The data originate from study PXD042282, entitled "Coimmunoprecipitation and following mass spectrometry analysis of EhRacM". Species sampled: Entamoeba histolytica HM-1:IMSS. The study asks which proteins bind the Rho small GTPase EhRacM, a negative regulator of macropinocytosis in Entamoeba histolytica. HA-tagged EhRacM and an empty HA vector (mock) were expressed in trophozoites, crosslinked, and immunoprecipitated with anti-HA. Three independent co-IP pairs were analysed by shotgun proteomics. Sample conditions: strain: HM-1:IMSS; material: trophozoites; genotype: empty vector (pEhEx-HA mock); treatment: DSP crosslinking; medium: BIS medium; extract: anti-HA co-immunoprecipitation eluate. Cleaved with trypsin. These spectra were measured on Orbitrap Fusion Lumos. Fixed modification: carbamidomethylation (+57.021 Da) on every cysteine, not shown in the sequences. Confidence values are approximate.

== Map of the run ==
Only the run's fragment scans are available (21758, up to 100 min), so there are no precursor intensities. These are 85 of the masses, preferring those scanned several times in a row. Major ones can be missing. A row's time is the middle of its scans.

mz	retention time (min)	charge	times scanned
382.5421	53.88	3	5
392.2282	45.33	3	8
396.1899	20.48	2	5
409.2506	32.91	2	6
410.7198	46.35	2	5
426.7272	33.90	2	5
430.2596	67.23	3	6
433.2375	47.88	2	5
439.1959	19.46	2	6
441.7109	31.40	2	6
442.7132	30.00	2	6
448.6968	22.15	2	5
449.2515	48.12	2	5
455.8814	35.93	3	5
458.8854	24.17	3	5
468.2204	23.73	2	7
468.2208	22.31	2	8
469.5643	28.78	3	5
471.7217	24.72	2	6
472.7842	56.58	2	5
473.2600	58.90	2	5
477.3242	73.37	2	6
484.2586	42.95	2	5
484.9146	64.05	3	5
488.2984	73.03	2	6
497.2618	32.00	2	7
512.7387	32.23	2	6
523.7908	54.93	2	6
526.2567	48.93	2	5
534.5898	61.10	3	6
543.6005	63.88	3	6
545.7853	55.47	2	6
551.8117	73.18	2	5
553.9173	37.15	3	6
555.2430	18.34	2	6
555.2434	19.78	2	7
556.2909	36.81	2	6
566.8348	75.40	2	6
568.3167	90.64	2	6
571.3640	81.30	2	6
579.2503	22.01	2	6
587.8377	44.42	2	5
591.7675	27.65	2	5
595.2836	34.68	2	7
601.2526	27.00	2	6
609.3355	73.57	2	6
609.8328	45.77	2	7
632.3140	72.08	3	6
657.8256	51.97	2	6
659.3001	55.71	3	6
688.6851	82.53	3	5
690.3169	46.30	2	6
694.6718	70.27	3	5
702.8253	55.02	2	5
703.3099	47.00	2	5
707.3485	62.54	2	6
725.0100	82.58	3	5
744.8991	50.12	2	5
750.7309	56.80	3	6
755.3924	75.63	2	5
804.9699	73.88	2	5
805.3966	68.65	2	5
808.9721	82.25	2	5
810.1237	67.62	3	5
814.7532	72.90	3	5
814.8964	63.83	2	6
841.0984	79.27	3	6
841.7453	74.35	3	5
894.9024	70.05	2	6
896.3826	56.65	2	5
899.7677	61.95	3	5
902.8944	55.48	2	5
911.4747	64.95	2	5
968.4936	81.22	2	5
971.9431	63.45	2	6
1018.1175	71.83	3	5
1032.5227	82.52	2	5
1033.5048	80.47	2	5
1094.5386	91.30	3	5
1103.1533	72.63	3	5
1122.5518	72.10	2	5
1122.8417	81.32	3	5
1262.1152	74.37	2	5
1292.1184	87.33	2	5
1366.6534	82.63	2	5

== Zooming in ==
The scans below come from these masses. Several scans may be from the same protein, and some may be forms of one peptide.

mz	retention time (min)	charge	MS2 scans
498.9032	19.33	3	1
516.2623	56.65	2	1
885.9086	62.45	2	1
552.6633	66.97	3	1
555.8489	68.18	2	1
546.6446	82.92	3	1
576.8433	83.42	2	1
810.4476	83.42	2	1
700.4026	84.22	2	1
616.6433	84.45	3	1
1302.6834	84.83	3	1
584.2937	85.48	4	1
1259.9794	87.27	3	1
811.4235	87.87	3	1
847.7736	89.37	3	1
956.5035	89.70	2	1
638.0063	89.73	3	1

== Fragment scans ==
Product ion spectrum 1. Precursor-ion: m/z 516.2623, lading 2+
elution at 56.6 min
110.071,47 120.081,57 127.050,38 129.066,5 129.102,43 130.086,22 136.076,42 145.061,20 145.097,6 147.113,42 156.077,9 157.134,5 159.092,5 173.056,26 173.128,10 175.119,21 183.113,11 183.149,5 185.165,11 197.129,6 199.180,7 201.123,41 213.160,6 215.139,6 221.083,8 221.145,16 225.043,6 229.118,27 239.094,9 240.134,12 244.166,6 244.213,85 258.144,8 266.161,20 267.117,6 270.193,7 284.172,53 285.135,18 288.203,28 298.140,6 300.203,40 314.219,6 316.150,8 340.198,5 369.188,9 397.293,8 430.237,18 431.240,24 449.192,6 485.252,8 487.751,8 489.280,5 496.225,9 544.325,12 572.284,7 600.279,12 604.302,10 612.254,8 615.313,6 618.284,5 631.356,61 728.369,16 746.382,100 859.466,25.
Marked peaks: 746.382 y6; 631.356 y5; 120.081 immonium F; 284.172 y2; 110.071 immonium H; 129.102 y1-H2O; 147.113 y1; 201.123 int SL; 229.118 int DL; 173.056 b2; 859.466 y7; 431.240 y3; 130.086 y1-NH3; 266.161 y2-H2O; 145.061 a2; 430.237 y7++; 285.135 int FH; 728.369 y6-H2O; 544.325 y4; 183.113 int SL-H2O; 173.128 int SL-CO; 316.150 int LDS; 487.751 y8++; 258.144 a3; 485.252 int SLFH; 298.140 int LDS-H2O
Likeliest peptide: GDLDSLFHK
Match confidence: 99%

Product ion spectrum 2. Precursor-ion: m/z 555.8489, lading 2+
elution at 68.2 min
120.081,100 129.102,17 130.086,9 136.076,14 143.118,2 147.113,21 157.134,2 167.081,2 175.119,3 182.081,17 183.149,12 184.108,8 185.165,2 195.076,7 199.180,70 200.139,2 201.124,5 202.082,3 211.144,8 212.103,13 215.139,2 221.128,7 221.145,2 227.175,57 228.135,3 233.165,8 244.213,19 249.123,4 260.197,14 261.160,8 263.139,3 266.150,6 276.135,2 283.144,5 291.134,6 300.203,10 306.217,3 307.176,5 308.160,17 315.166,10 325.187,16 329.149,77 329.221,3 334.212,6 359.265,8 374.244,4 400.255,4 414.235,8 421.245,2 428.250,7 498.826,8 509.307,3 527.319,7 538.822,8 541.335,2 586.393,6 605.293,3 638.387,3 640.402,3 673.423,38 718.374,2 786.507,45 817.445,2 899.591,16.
Marked peaks: 786.507 y7; 673.423 y6; 147.113 y1; 129.102 y1-H2O; 308.160 b3-NH3; 899.591 y8; 325.187 b3; 260.197 y2; 212.103 b2; 315.166 int LSN; 130.086 y1-NH3; 359.265 y3; 498.826 y9++; 184.108 a2; 414.235 int SNIV; 195.076 b2-NH3; 428.250 int LLSN; 586.393 y5; 307.176 b3-H2O; 638.387 int PLLSNI; 421.245 b4-NH3
Likeliest peptide: NPLLSNIVLK
Match confidence: 99%

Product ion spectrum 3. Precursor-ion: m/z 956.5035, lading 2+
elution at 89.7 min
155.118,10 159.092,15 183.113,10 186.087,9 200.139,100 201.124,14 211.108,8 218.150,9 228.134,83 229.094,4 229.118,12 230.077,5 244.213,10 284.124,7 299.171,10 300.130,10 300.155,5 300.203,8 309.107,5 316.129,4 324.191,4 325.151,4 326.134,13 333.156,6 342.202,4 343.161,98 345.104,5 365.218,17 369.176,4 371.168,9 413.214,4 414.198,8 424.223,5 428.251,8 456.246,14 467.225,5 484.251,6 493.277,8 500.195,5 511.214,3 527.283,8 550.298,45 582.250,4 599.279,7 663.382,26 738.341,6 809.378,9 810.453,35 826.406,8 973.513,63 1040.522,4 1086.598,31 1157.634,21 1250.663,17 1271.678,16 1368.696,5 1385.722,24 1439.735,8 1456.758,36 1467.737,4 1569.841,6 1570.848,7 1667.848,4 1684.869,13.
Marked peaks: 200.139 a2; 343.161 b3; 228.134 b2; 973.513 y8; 550.298 y5; 1456.758 y13; 810.453 y7; 1086.598 y9; 663.382 y6; 1385.722 y12; 1157.634 y10; 365.218 y3; 1271.678 y11; 201.124 y2-NH3; 456.246 b4; 1684.869 y15; 326.134 b3-NH3; 229.118 int ID; 299.171 int IAN; 300.130 int ANN; 218.150 y2; 809.378 b8-NH3; 186.087 int AN; 371.168 int ANNA; 211.108 b2-NH3; 1439.735 y13-NH3; 414.198 int DIAN; 826.406 b8; 527.283 b5; 493.277 y4; 428.251 a4; 1570.848 y14 isotope; 738.341 b7-NH3; 1569.841 y14; 333.156 int GQF; 300.155 int DIA; 1368.696 y12-NH3; 424.223 int IYF; 413.214 int IANN; 229.094 int NN; 325.151 b3-H2O; 342.202 int IDI; 1667.848 y15-NH3
Likeliest peptide: NIDIANNAIYFLGQFAK
Match confidence: 99%

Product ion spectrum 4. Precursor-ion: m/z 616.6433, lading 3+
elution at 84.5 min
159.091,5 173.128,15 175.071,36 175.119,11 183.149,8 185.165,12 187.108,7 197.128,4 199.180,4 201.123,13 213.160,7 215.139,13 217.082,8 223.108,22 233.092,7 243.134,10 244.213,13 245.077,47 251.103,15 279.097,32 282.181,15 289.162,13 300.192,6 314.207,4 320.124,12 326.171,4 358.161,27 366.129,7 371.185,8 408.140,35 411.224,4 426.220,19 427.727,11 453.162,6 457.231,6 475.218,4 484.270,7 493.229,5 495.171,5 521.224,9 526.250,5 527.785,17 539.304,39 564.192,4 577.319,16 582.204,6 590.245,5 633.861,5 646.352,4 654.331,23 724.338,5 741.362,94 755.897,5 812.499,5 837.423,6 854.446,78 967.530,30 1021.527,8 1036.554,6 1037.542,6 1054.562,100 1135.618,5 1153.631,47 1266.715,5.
Marked peaks: 1054.562 y9; 741.362 y6; 854.446 y7; 245.077 int DE; 1153.631 y10; 539.304 y4; 175.071 b2; 408.140 int YDE; 279.097 int YD; 967.530 y8; 358.161 int DEI; 654.331 y5; 223.108 int SY-CO; 426.220 y3; 527.785 y9++; 577.319 y10++; 282.181 int IVS-H2O; 173.128 int SL-CO; 251.103 int SY; 215.139 int EI-CO; 289.162 y2; 201.123 int SL; 320.124 b3-H2O; 185.165 int IV-CO; 427.727 y7++; 175.119 y1; 243.134 int EI; 521.224 int YDEI; 371.185 y6++; 217.082 int DE-CO; 233.092 int SY-H2O; 187.108 int VS; 213.160 int IV; 366.129 int SYD; 484.270 y8++; 453.162 b4; 1037.542 y9-NH3; 300.192 int IVS; 837.423 y14++; 1036.554 y9-H2O; 582.204 b5; 457.231 int DEIV; 1266.715 y11; 755.897 y13++; 495.171 int SYDE; 724.338 y6-NH3; 1135.618 y10-H2O; 633.861 y11++; 564.192 b5-H2O; 314.207 int SLL
Likeliest peptide: SSYDEIVSLLSDLHNR
Match confidence: 99%

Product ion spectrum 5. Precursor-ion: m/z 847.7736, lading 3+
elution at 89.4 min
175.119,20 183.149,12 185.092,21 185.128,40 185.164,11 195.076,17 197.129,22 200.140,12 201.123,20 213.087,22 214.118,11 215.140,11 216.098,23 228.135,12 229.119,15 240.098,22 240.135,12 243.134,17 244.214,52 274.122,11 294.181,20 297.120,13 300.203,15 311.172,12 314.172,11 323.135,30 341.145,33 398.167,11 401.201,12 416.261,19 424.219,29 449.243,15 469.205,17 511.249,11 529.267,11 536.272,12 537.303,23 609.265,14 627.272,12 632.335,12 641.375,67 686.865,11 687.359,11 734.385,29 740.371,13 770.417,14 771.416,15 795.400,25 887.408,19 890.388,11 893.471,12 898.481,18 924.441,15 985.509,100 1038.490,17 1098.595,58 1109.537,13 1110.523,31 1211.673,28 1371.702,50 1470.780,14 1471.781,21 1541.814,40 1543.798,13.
Marked peaks: 985.509 y8; 641.375 y5; 1098.595 y9; 1371.702 y11; 1541.814 y13; 341.145 b3-H2O; 1211.673 y10; 213.087 b2-H2O; 1471.781 y12 isotope; 294.181 y2; 887.408 b8; 898.481 y7; 469.205 b4-H2O; 771.416 y13++; 770.417 y6; 1470.780 y12; 401.201 int SALE; 627.272 b6-H2O; 314.172 int ALE
Likeliest peptide: ETQQSALEIAVCLISQEPHLFK
Match confidence: 99%

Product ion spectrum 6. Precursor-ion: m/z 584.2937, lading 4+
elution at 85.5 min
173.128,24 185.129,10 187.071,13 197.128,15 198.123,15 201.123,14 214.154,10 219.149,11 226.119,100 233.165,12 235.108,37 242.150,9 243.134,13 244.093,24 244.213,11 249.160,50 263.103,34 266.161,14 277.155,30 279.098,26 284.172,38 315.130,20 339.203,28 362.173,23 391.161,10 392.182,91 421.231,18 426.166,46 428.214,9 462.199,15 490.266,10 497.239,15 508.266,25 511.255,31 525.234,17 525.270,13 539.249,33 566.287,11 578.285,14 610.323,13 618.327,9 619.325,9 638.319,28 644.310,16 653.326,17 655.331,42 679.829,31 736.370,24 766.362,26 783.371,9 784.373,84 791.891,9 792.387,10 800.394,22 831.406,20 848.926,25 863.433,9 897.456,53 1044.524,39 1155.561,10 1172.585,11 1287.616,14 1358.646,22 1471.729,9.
Marked peaks: 226.119 int PQ; 392.182 b3; 784.373 y6; 897.456 y7; 249.160 a2; 426.166 int YDF; 655.331 y5; 1044.524 y8; 284.172 y2; 235.108 int FS; 263.103 int DF; 539.249 b4; 511.255 a4; 679.829 y11++; 277.155 b2; 339.203 int PQI; 638.319 b5; 279.098 int YD; 766.362 y6-H2O; 848.926 y14++; 508.266 y4; 244.093 int DQ; 736.370 y12++; 362.173 int DFV; 800.394 y13++; 1358.646 y11; 315.130 int ADQ; 421.231 y3; 525.234 int YDFV; 653.326 int PQIADQ; 644.310 y10++; 197.128 int VP; 462.199 int ADQF; 198.123 int PQ-CO; 1287.616 y10; 578.285 y9-NH3++; 266.161 y2-H2O; 610.323 a5; 525.270 int PQIAD; 187.071 int AD; 243.134 int IE; 566.287 y14+++; 1172.585 y9; 1155.561 y9-NH3; 185.129 int IA; 792.387 y13-NH3++ isotope; 214.154 int QI-CO; 391.161 int DQF; 242.150 int QI; 1471.729 y12; 791.891 y13-NH3++; 428.214 int QIAD; 863.433 b7
Likeliest peptide: IYDFVPQIADQFIEFSHHK
Match confidence: 99%

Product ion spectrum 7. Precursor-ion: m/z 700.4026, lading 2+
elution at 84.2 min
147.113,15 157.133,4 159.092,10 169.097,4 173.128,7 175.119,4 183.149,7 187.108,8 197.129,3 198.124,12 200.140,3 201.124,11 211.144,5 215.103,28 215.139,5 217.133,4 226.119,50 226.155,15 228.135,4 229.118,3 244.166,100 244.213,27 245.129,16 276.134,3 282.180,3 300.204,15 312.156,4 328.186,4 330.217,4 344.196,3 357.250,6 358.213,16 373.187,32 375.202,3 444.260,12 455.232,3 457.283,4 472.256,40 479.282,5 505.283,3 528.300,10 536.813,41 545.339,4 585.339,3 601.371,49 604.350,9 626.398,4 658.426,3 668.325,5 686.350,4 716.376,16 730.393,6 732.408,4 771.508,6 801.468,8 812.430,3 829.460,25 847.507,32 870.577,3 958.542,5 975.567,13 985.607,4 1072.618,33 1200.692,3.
Marked peaks: 244.166 y2; 226.119 int PQ; 601.371 y5; 536.813 y9++; 472.256 int PQFV; 1072.618 y9; 373.187 int PQF; 847.507 y7; 215.103 b2; 245.129 int PF; 716.376 int PQFVPF; 358.213 int PFI; 147.113 y1; 226.155 y2-H2O; 975.567 y8; 198.124 int PQ-CO; 201.124 int DI-CO; 528.300 y9-NH3++; 187.108 a2; 183.149 int IP-CO; 357.250 y3; 211.144 int IP; 958.542 y8-NH3; 217.133 int PF-CO; 457.283 int VPFI; 328.186 b3; 229.118 int DI; 344.196 int FVP; 375.202 int QFV; 197.129 int VP; 276.134 int QF
Likeliest peptide: VDIPQFVPFIPK
Match confidence: 99%

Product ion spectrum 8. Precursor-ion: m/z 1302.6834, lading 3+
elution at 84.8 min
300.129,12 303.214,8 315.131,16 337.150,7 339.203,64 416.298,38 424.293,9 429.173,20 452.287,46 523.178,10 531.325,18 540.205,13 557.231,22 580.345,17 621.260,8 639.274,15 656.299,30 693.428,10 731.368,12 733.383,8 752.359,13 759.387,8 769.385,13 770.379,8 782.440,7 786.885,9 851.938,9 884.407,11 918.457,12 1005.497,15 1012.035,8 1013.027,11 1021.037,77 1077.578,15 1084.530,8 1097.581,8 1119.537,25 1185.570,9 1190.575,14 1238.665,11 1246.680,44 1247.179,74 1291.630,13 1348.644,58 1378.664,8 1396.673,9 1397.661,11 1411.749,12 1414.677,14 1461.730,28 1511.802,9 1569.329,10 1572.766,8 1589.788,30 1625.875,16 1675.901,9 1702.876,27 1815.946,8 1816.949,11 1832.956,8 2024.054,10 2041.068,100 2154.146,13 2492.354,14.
Marked peaks: 2041.068 y19; 1021.037 y19++; 1247.179 y23++ isotope; 339.203 int PQL; 1348.644 y13; 452.287 int PQLL; 1246.680 y23++; 416.298 y3; 656.299 b6; 1589.788 y15; 1461.730 y14; 1702.876 y16; 1119.537 y10; 557.231 b5; 429.173 b4; 531.325 y4; 580.345 int PQIIQ; 315.131 int QGE; 1625.875 y30++; 1005.497 y9; 1077.578 y20++; 639.274 b6-NH3; 1190.575 y11; 1414.677 b13; 2492.354 y23; 1291.630 y12; 2154.146 y20; 769.385 b7; 540.205 b5-NH3; 752.359 b7-NH3; 1411.749 y26++; 918.457 y8; 300.129 b3; 731.368 y14++; 1816.949 y17 isotope; 884.407 b8; 1397.661 b13-NH3; 1569.329 y29++; 693.428 int PQIIQL; 2024.054 y19-NH3; 851.938 y16++; 1396.673 b13-H2O; 786.885 y15-NH3++; 1511.802 y28++; 1185.570 b11; 733.383 y6; 1084.530 b10; 1815.946 y17; 1572.766 y15-NH3; 1012.035 y19-H2O++; 303.214 y2
Likeliest peptide: NQGEQVLDSLTTQPQLLPQIIQLGTANSGQSDDIRK
Match confidence: 99%

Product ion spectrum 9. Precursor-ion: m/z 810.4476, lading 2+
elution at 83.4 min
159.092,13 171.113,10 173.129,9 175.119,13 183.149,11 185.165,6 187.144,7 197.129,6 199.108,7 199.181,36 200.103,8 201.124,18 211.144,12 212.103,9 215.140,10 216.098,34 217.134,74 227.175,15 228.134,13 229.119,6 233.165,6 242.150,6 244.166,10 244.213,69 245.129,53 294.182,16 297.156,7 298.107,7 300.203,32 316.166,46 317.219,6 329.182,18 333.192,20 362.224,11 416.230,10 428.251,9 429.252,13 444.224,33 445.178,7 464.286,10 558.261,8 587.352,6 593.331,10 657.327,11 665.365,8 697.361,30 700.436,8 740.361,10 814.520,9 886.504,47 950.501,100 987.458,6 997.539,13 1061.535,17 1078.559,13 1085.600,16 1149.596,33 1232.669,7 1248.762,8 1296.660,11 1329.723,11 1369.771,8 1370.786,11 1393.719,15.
Marked peaks: 950.501 y8; 886.504 y8-CH4SO; 316.166 int PFA; 199.181 a2; 1149.596 y10; 444.224 int PFAQ; 697.361 y12++; 1061.535 y9-NH3; 1085.600 y10-CH4SO; 294.182 y2; 1393.719 y12; 227.175 b2; 1078.559 y9; 429.252 int LPFA; 657.327 int PLM[Oxidation]EGI; 1329.723 y12-CH4SO; 1296.660 y11; 740.361 y6; 593.331 y5; 464.286 y4; 665.365 y12-CH4SO++; 297.156 int AQP; 1232.669 y11-CH4SO
Likeliest peptide: LLPFAQPLM[Oxidation]EGIFK
Match confidence: 99%

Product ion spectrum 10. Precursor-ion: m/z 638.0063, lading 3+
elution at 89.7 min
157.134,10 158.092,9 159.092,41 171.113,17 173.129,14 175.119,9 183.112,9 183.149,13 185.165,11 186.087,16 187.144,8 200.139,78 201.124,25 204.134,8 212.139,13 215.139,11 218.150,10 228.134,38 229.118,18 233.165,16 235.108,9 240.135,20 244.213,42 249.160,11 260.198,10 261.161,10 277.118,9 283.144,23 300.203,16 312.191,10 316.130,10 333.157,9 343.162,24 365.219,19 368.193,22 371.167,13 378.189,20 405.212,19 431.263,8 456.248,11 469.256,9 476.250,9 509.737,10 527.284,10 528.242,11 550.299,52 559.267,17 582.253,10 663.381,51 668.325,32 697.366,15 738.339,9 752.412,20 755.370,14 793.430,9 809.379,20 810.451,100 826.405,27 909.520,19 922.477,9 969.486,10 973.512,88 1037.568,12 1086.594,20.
Same neutral mass as scan 3, at another charge and at about the same time. Recurring here: that scan's b8, y2, y3, y5, y6, y7, y8 and y9.
Marked peaks: 810.451 y7; 973.512 y8; 200.139 a2; 550.299 y5; 663.381 y6; 228.134 b2; 826.405 b8; 201.124 y2-NH3; 343.162 b3; 809.379 b8-NH3; 1086.594 y9; 365.219 y3; 229.118 int ID; 171.113 int LG; 233.165 int FL-CO; 186.087 int AN; 755.370 b7; 371.167 int ANNA; 456.248 b4; 261.161 int FL; 527.284 b5; 218.150 y2; 183.112 y3++; 476.250 y4-NH3; 158.092 int AN-CO; 922.477 b9-NH3; 793.430 y7-NH3; 738.339 b7-NH3; 333.157 int GQF
Likeliest peptide: NIDIANNAIYFLGQFAK
Match confidence: 99%

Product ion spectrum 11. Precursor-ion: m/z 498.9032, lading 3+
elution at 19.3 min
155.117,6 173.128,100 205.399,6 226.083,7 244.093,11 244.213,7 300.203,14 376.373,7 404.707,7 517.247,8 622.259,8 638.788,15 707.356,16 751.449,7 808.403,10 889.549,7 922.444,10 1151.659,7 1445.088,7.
Marked peaks: 173.128 a2; 707.356 y6; 638.788 y11-H2O++; 244.093 int EN; 808.403 y7; 922.444 y8; 517.247 y9-H2O++; 226.083 int EN-H2O; 404.707 y7++
Likeliest peptide: SLENENTSDETKK
Match confidence: 85%

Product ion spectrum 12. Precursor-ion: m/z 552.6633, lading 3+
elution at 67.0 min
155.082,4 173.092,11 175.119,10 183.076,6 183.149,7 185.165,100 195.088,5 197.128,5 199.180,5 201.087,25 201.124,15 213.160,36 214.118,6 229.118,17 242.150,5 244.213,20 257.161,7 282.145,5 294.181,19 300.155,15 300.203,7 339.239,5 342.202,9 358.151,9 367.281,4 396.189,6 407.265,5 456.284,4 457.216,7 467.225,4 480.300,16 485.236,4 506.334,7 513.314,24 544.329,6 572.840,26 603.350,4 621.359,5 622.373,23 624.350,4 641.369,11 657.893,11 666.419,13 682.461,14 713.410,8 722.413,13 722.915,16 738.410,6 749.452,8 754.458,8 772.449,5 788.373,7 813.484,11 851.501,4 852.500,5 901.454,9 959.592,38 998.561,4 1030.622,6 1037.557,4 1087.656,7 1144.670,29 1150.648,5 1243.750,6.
Marked peaks: 185.165 a2; 959.592 y8; 213.160 b2; 1144.670 y11; 572.840 y11++; 201.087 int EA; 622.373 y12++; 294.181 y2; 229.118 int VE; 722.915 y14++ isotope; 480.300 y8++; 300.155 int VEA; 201.124 int VE-CO; 666.419 int PIKDVL; 722.413 y14++; 657.893 y13++; 173.092 int EA-CO; 342.202 b3; 749.452 y6; 713.410 y14-H2O++; 1087.656 y10; 506.334 y4; 183.076 int EA-H2O; 214.118 int VGG; 1030.622 y9; 1243.750 y12; 544.329 y10++; 407.265 y3; 282.145 int VEA-H2O; 339.239 int PIK; 1150.648 b12; 621.359 y5; 456.284 int IKDV; 603.350 y5-H2O
Likeliest peptide: IVEAVGGAPIKDVLFK
Match confidence: 99%

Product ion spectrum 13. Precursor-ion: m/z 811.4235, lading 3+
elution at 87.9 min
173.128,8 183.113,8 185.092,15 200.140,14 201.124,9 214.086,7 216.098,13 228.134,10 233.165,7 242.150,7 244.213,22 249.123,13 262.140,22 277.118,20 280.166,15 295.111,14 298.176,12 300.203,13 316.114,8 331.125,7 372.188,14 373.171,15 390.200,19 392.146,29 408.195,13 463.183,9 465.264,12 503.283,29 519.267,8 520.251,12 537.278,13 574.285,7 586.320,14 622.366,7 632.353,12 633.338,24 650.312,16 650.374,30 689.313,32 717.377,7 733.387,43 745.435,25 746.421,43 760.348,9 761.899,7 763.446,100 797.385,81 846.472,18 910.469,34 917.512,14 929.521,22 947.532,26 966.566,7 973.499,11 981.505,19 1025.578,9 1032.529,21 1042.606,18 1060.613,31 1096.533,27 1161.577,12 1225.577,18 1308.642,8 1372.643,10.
Marked peaks: 763.446 b7; 797.385 y6; 746.421 b7-NH3; 733.387 y6-CH4SO; 910.469 y7; 689.313 int PSIFED; 1060.613 b10; 503.283 y4; 392.146 int FED; 1096.533 y9; 947.532 b9; 745.435 b7-H2O; 633.338 b6-NH3; 929.521 b9-H2O; 262.140 y2; 1032.529 y9-CH4SO; 277.118 int FE; 390.200 y3; 981.505 y8; 1042.606 b10-H2O; 846.472 y7-CH4SO; 1225.577 y10; 650.312 y5; 185.092 int PS; 280.166 int IPS-H2O; 373.171 y3-NH3; 295.111 int FM[Oxidation]; 586.320 y5-CH4SO; 200.140 a2; 372.188 y3-H2O; 917.512 y8-CH4SO; 249.123 int FE-CO; 408.195 int IFM[Oxidation]; 537.278 b5; 520.251 b5-NH3; 1161.577 y10-CH4SO; 298.176 int IPS; 465.264 b9-H2O++; 632.353 b6-H2O; 1372.643 y11; 228.134 b2; 201.124 int VT; 463.183 int FEDA; 519.267 b5-H2O; 173.128 int VT-CO; 1308.642 y11-CH4SO; 183.113 int VT-H2O; 316.114 int EDA; 761.899 b14++; 242.150 int IQ; 574.285 int PSIFE; 717.377 b13-H2O++
Likeliest peptide: QVTAHLIPSIFEDAIFM[Oxidation]IQDK
Match confidence: 99%

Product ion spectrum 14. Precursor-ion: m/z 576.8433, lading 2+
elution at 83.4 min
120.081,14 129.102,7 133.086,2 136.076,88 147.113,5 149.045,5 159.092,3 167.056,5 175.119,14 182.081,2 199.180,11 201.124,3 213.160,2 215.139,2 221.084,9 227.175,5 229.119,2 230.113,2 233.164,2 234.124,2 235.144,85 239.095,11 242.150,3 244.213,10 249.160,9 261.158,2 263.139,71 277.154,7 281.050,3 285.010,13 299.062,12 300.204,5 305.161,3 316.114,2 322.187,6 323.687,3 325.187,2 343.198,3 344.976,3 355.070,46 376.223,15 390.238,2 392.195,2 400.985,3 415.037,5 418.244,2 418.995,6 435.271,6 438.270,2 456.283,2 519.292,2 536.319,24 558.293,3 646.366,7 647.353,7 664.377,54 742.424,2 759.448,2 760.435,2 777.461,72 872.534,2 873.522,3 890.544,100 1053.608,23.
Marked peaks: 890.544 y7; 136.076 immonium Y; 235.144 a2; 777.461 y6; 263.139 b2; 664.377 y5; 536.319 y4; 1053.608 y8; 376.223 b3; 120.081 immonium F; 175.119 y1; 199.180 int LL-CO; 249.160 int YL-CO; 647.353 y5-NH3; 277.154 int YL; 646.366 y5-H2O; 435.271 y3; 322.187 y2; 227.175 int LL; 873.522 y7-NH3; 242.150 int LQ; 305.161 y2-NH3; 343.198 int LQT; 323.687 y5-H2O++; 456.283 int LLQT; 760.435 y6-NH3; 230.113 int QT; 325.187 int LQT-H2O; 519.292 y4-NH3; 872.534 y7-H2O; 261.158 int LF; 418.244 y3-NH3; 233.164 int LF-CO; 759.448 y6-H2O; 390.238 int YLL; 215.139 int TL
Likeliest peptide: VYLLQTLFR
Match confidence: 99%

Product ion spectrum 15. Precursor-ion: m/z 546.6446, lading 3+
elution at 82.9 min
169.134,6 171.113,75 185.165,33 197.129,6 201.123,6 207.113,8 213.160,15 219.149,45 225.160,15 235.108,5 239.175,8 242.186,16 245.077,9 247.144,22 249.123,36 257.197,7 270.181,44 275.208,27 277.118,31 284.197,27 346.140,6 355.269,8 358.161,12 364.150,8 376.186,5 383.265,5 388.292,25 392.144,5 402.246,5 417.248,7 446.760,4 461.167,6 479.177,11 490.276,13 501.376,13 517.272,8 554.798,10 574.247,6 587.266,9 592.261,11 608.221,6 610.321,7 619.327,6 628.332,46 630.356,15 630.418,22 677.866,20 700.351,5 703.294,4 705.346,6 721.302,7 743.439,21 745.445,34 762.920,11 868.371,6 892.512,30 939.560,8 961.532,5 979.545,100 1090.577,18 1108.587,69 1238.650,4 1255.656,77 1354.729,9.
Marked peaks: 979.545 y8; 1255.656 y10; 171.113 b2; 1108.587 y9; 628.332 y10++; 219.149 int VF-CO; 270.181 int GLV; 249.123 int FE-CO; 745.445 y6; 185.165 int LV-CO; 277.118 int FE; 892.512 y7; 275.208 y2; 284.197 b3; 388.292 y3; 247.144 int VF; 630.418 y5; 677.866 y11++; 1090.577 y9-H2O; 242.186 int LK; 213.160 int LV; 490.276 y8++; 501.376 y4; 358.161 int DEI; 479.177 int ESFD; 762.920 y13++; 554.798 y9++; 1354.729 y11; 245.077 int DE; 355.269 a4; 207.113 int SF-CO; 364.150 int FES; 257.197 y2-H2O; 417.248 int GLVF; 619.327 y10-H2O++; 346.140 int FES-H2O; 383.265 b4; 392.144 int FDE; 235.108 int SF; 376.186 int VFE; 961.532 y8-H2O; 446.760 y7++
Likeliest peptide: IGLVFESFDEILKK
Match confidence: 99%

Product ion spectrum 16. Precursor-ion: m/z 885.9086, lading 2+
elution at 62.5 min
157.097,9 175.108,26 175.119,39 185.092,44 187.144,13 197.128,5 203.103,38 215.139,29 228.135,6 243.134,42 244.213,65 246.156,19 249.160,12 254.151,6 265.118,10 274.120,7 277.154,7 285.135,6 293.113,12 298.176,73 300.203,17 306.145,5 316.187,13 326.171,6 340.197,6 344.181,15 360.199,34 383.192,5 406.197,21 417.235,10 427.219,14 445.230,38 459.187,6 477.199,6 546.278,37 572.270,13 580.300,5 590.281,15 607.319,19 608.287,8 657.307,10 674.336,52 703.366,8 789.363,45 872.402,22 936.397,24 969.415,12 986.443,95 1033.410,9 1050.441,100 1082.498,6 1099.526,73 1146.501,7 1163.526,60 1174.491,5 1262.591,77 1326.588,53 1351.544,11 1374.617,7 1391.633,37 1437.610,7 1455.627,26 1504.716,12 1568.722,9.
Marked peaks: 1050.441 y8; 986.443 y8-CH4SO; 1262.591 y10-CH4SO; 298.176 b3-H2O; 1099.526 y9-CH4SO; 1163.526 y9; 1326.588 y10; 674.336 y5; 789.363 y6; 185.092 b2-H2O; 243.134 int LE; 175.119 y1; 203.103 b2; 445.230 b4; 1391.633 y11-CH4SO; 546.278 y4; 360.199 y3; 215.139 int TL; 1455.627 y11; 175.108 a2; 936.397 y7; 872.402 y7-CH4SO; 406.197 int LEY; 246.156 y2; 344.181 int TLE; 590.281 b5-H2O; 427.219 b4-H2O; 316.187 b3; 187.144 int TL-CO; 1504.716 y12-CH4SO; 293.113 int EY; 249.160 int YL-CO; 657.307 y5-NH3; 417.235 a4; 265.118 int EY-CO; 1568.722 y12; 1033.410 y8-NH3; 703.366 b6-H2O; 608.287 b5; 277.154 int YL; 1146.501 y9-NH3; 1437.610 y11-H2O; 326.171 int TLE-H2O; 228.135 int LN; 580.300 a5; 197.128 int TL-H2O
Likeliest peptide: TTLEYLNM[Oxidation]DQWNAR
Match confidence: 99%

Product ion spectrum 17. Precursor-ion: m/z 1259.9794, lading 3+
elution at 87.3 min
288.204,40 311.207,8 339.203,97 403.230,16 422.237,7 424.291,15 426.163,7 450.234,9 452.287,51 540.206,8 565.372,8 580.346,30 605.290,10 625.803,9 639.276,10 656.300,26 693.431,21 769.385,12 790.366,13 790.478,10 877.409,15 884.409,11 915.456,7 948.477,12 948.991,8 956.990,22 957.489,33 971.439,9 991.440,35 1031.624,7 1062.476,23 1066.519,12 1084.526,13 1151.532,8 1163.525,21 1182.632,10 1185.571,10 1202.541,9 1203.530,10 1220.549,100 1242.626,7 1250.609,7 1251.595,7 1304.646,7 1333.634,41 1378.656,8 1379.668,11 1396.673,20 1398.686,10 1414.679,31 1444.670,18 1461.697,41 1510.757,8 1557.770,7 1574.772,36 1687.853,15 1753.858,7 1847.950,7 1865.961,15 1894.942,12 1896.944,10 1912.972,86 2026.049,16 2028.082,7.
Against scan 8, the neutral mass is about 128.11 Da lighter. Recurring here: scan 8's b6, b7, b8, b10, b11 and b13. Moved by the same mass: scan 8's y10 to 991.440 (y9 here), y11 to 1062.476 (y10 here), y12 to 1163.525 (y11 here), y13 to 1220.549 (y12 here), y14 to 1333.634 (y13 here).
Marked peaks: 1220.549 y12; 339.203 int PQL; 1912.972 y18; 452.287 int PQLL; 1333.634 y13; 1461.697 y14; 288.204 y2; 1574.772 y15; 991.440 y9; 957.489 y18++ isotope; 1414.679 b13; 580.346 int PQIIQ; 656.300 b6; 1062.476 y10; 956.990 y18++; 693.431 int PQIIQL; 1163.525 y11; 1396.673 b13-H2O; 1444.670 y14-NH3; 403.230 y3; 2026.049 y19; 1865.961 b17; 877.409 y8; 1687.853 y16; 790.366 y7; 1084.526 b10; 948.477 y18-NH3++; 769.385 b7; 1066.519 b10-H2O; 1894.942 y18-H2O; 884.409 b8; 1182.632 y22++; 1185.571 b11; 639.276 b6-NH3; 1203.530 y12-NH3; 605.290 y5; 1202.541 y12-H2O; 971.439 b9; 540.206 b5-NH3; 1557.770 y15-NH3; 1847.950 b17-H2O
Likeliest peptide: NQGEQVLDSLTTQPQLLPQIIQLGTANSGQSDDIR
Match confidence: 99%

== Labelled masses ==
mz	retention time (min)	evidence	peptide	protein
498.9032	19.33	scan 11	SLENENTSDETKK	HEAT repeat domain containing protein (C4LSK5)
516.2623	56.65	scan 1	GDLDSLFHK	HEAT repeat domain containing protein (C4LSK5)
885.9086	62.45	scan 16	TTLEYLNM[Oxidation]DQWNAR	HEAT repeat domain containing protein (C4LSK5)
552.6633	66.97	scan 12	IVEAVGGAPIKDVLFK	HEAT repeat domain containing protein (C4LSK5)
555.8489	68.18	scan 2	NPLLSNIVLK	HEAT repeat domain containing protein (C4LSK5)
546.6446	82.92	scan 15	IGLVFESFDEILKK	HEAT repeat domain containing protein (C4LSK5)
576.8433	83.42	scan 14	VYLLQTLFR	HEAT repeat domain containing protein (C4LSK5)
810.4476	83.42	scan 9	LLPFAQPLM[Oxidation]EGIFK	HEAT repeat domain containing protein (C4LSK5)
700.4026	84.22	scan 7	VDIPQFVPFIPK	HEAT repeat domain containing protein (C4LSK5)
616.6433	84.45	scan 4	SSYDEIVSLLSDLHNR	HEAT repeat domain containing protein (C4LSK5)
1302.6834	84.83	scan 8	NQGEQVLDSLTTQPQLLPQIIQLGTANSGQSDDIRK	HEAT repeat domain containing protein (C4LSK5)
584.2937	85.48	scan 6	IYDFVPQIADQFIEFSHHK	HEAT repeat domain containing protein (C4LSK5)
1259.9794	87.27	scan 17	NQGEQVLDSLTTQPQLLPQIIQLGTANSGQSDDIR	HEAT repeat domain containing protein (C4LSK5)
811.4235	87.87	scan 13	QVTAHLIPSIFEDAIFM[Oxidation]IQDK	HEAT repeat domain containing protein (C4LSK5)
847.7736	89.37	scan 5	ETQQSALEIAVCLISQEPHLFK	HEAT repeat domain containing protein (C4LSK5)
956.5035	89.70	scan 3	NIDIANNAIYFLGQFAK	HEAT repeat domain containing protein (C4LSK5)
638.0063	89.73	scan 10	NIDIANNAIYFLGQFAK	HEAT repeat domain containing protein (C4LSK5)

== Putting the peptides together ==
- Scans 1, 2, 3, 4, 5, 6, 7, 8, 9, 10, 11, 12, 13, 14, 15, 16 and 17: 16 peptides of HEAT repeat domain containing protein (EHI_151640, C4LSK5). These scans cover residues 21-56, 269-290, 292-301, 339-368, 472-485, 642-650, 683-703, 763-776, 878-925, 982-997, 1023-1035 and 1066-1074 of its 1074 residues.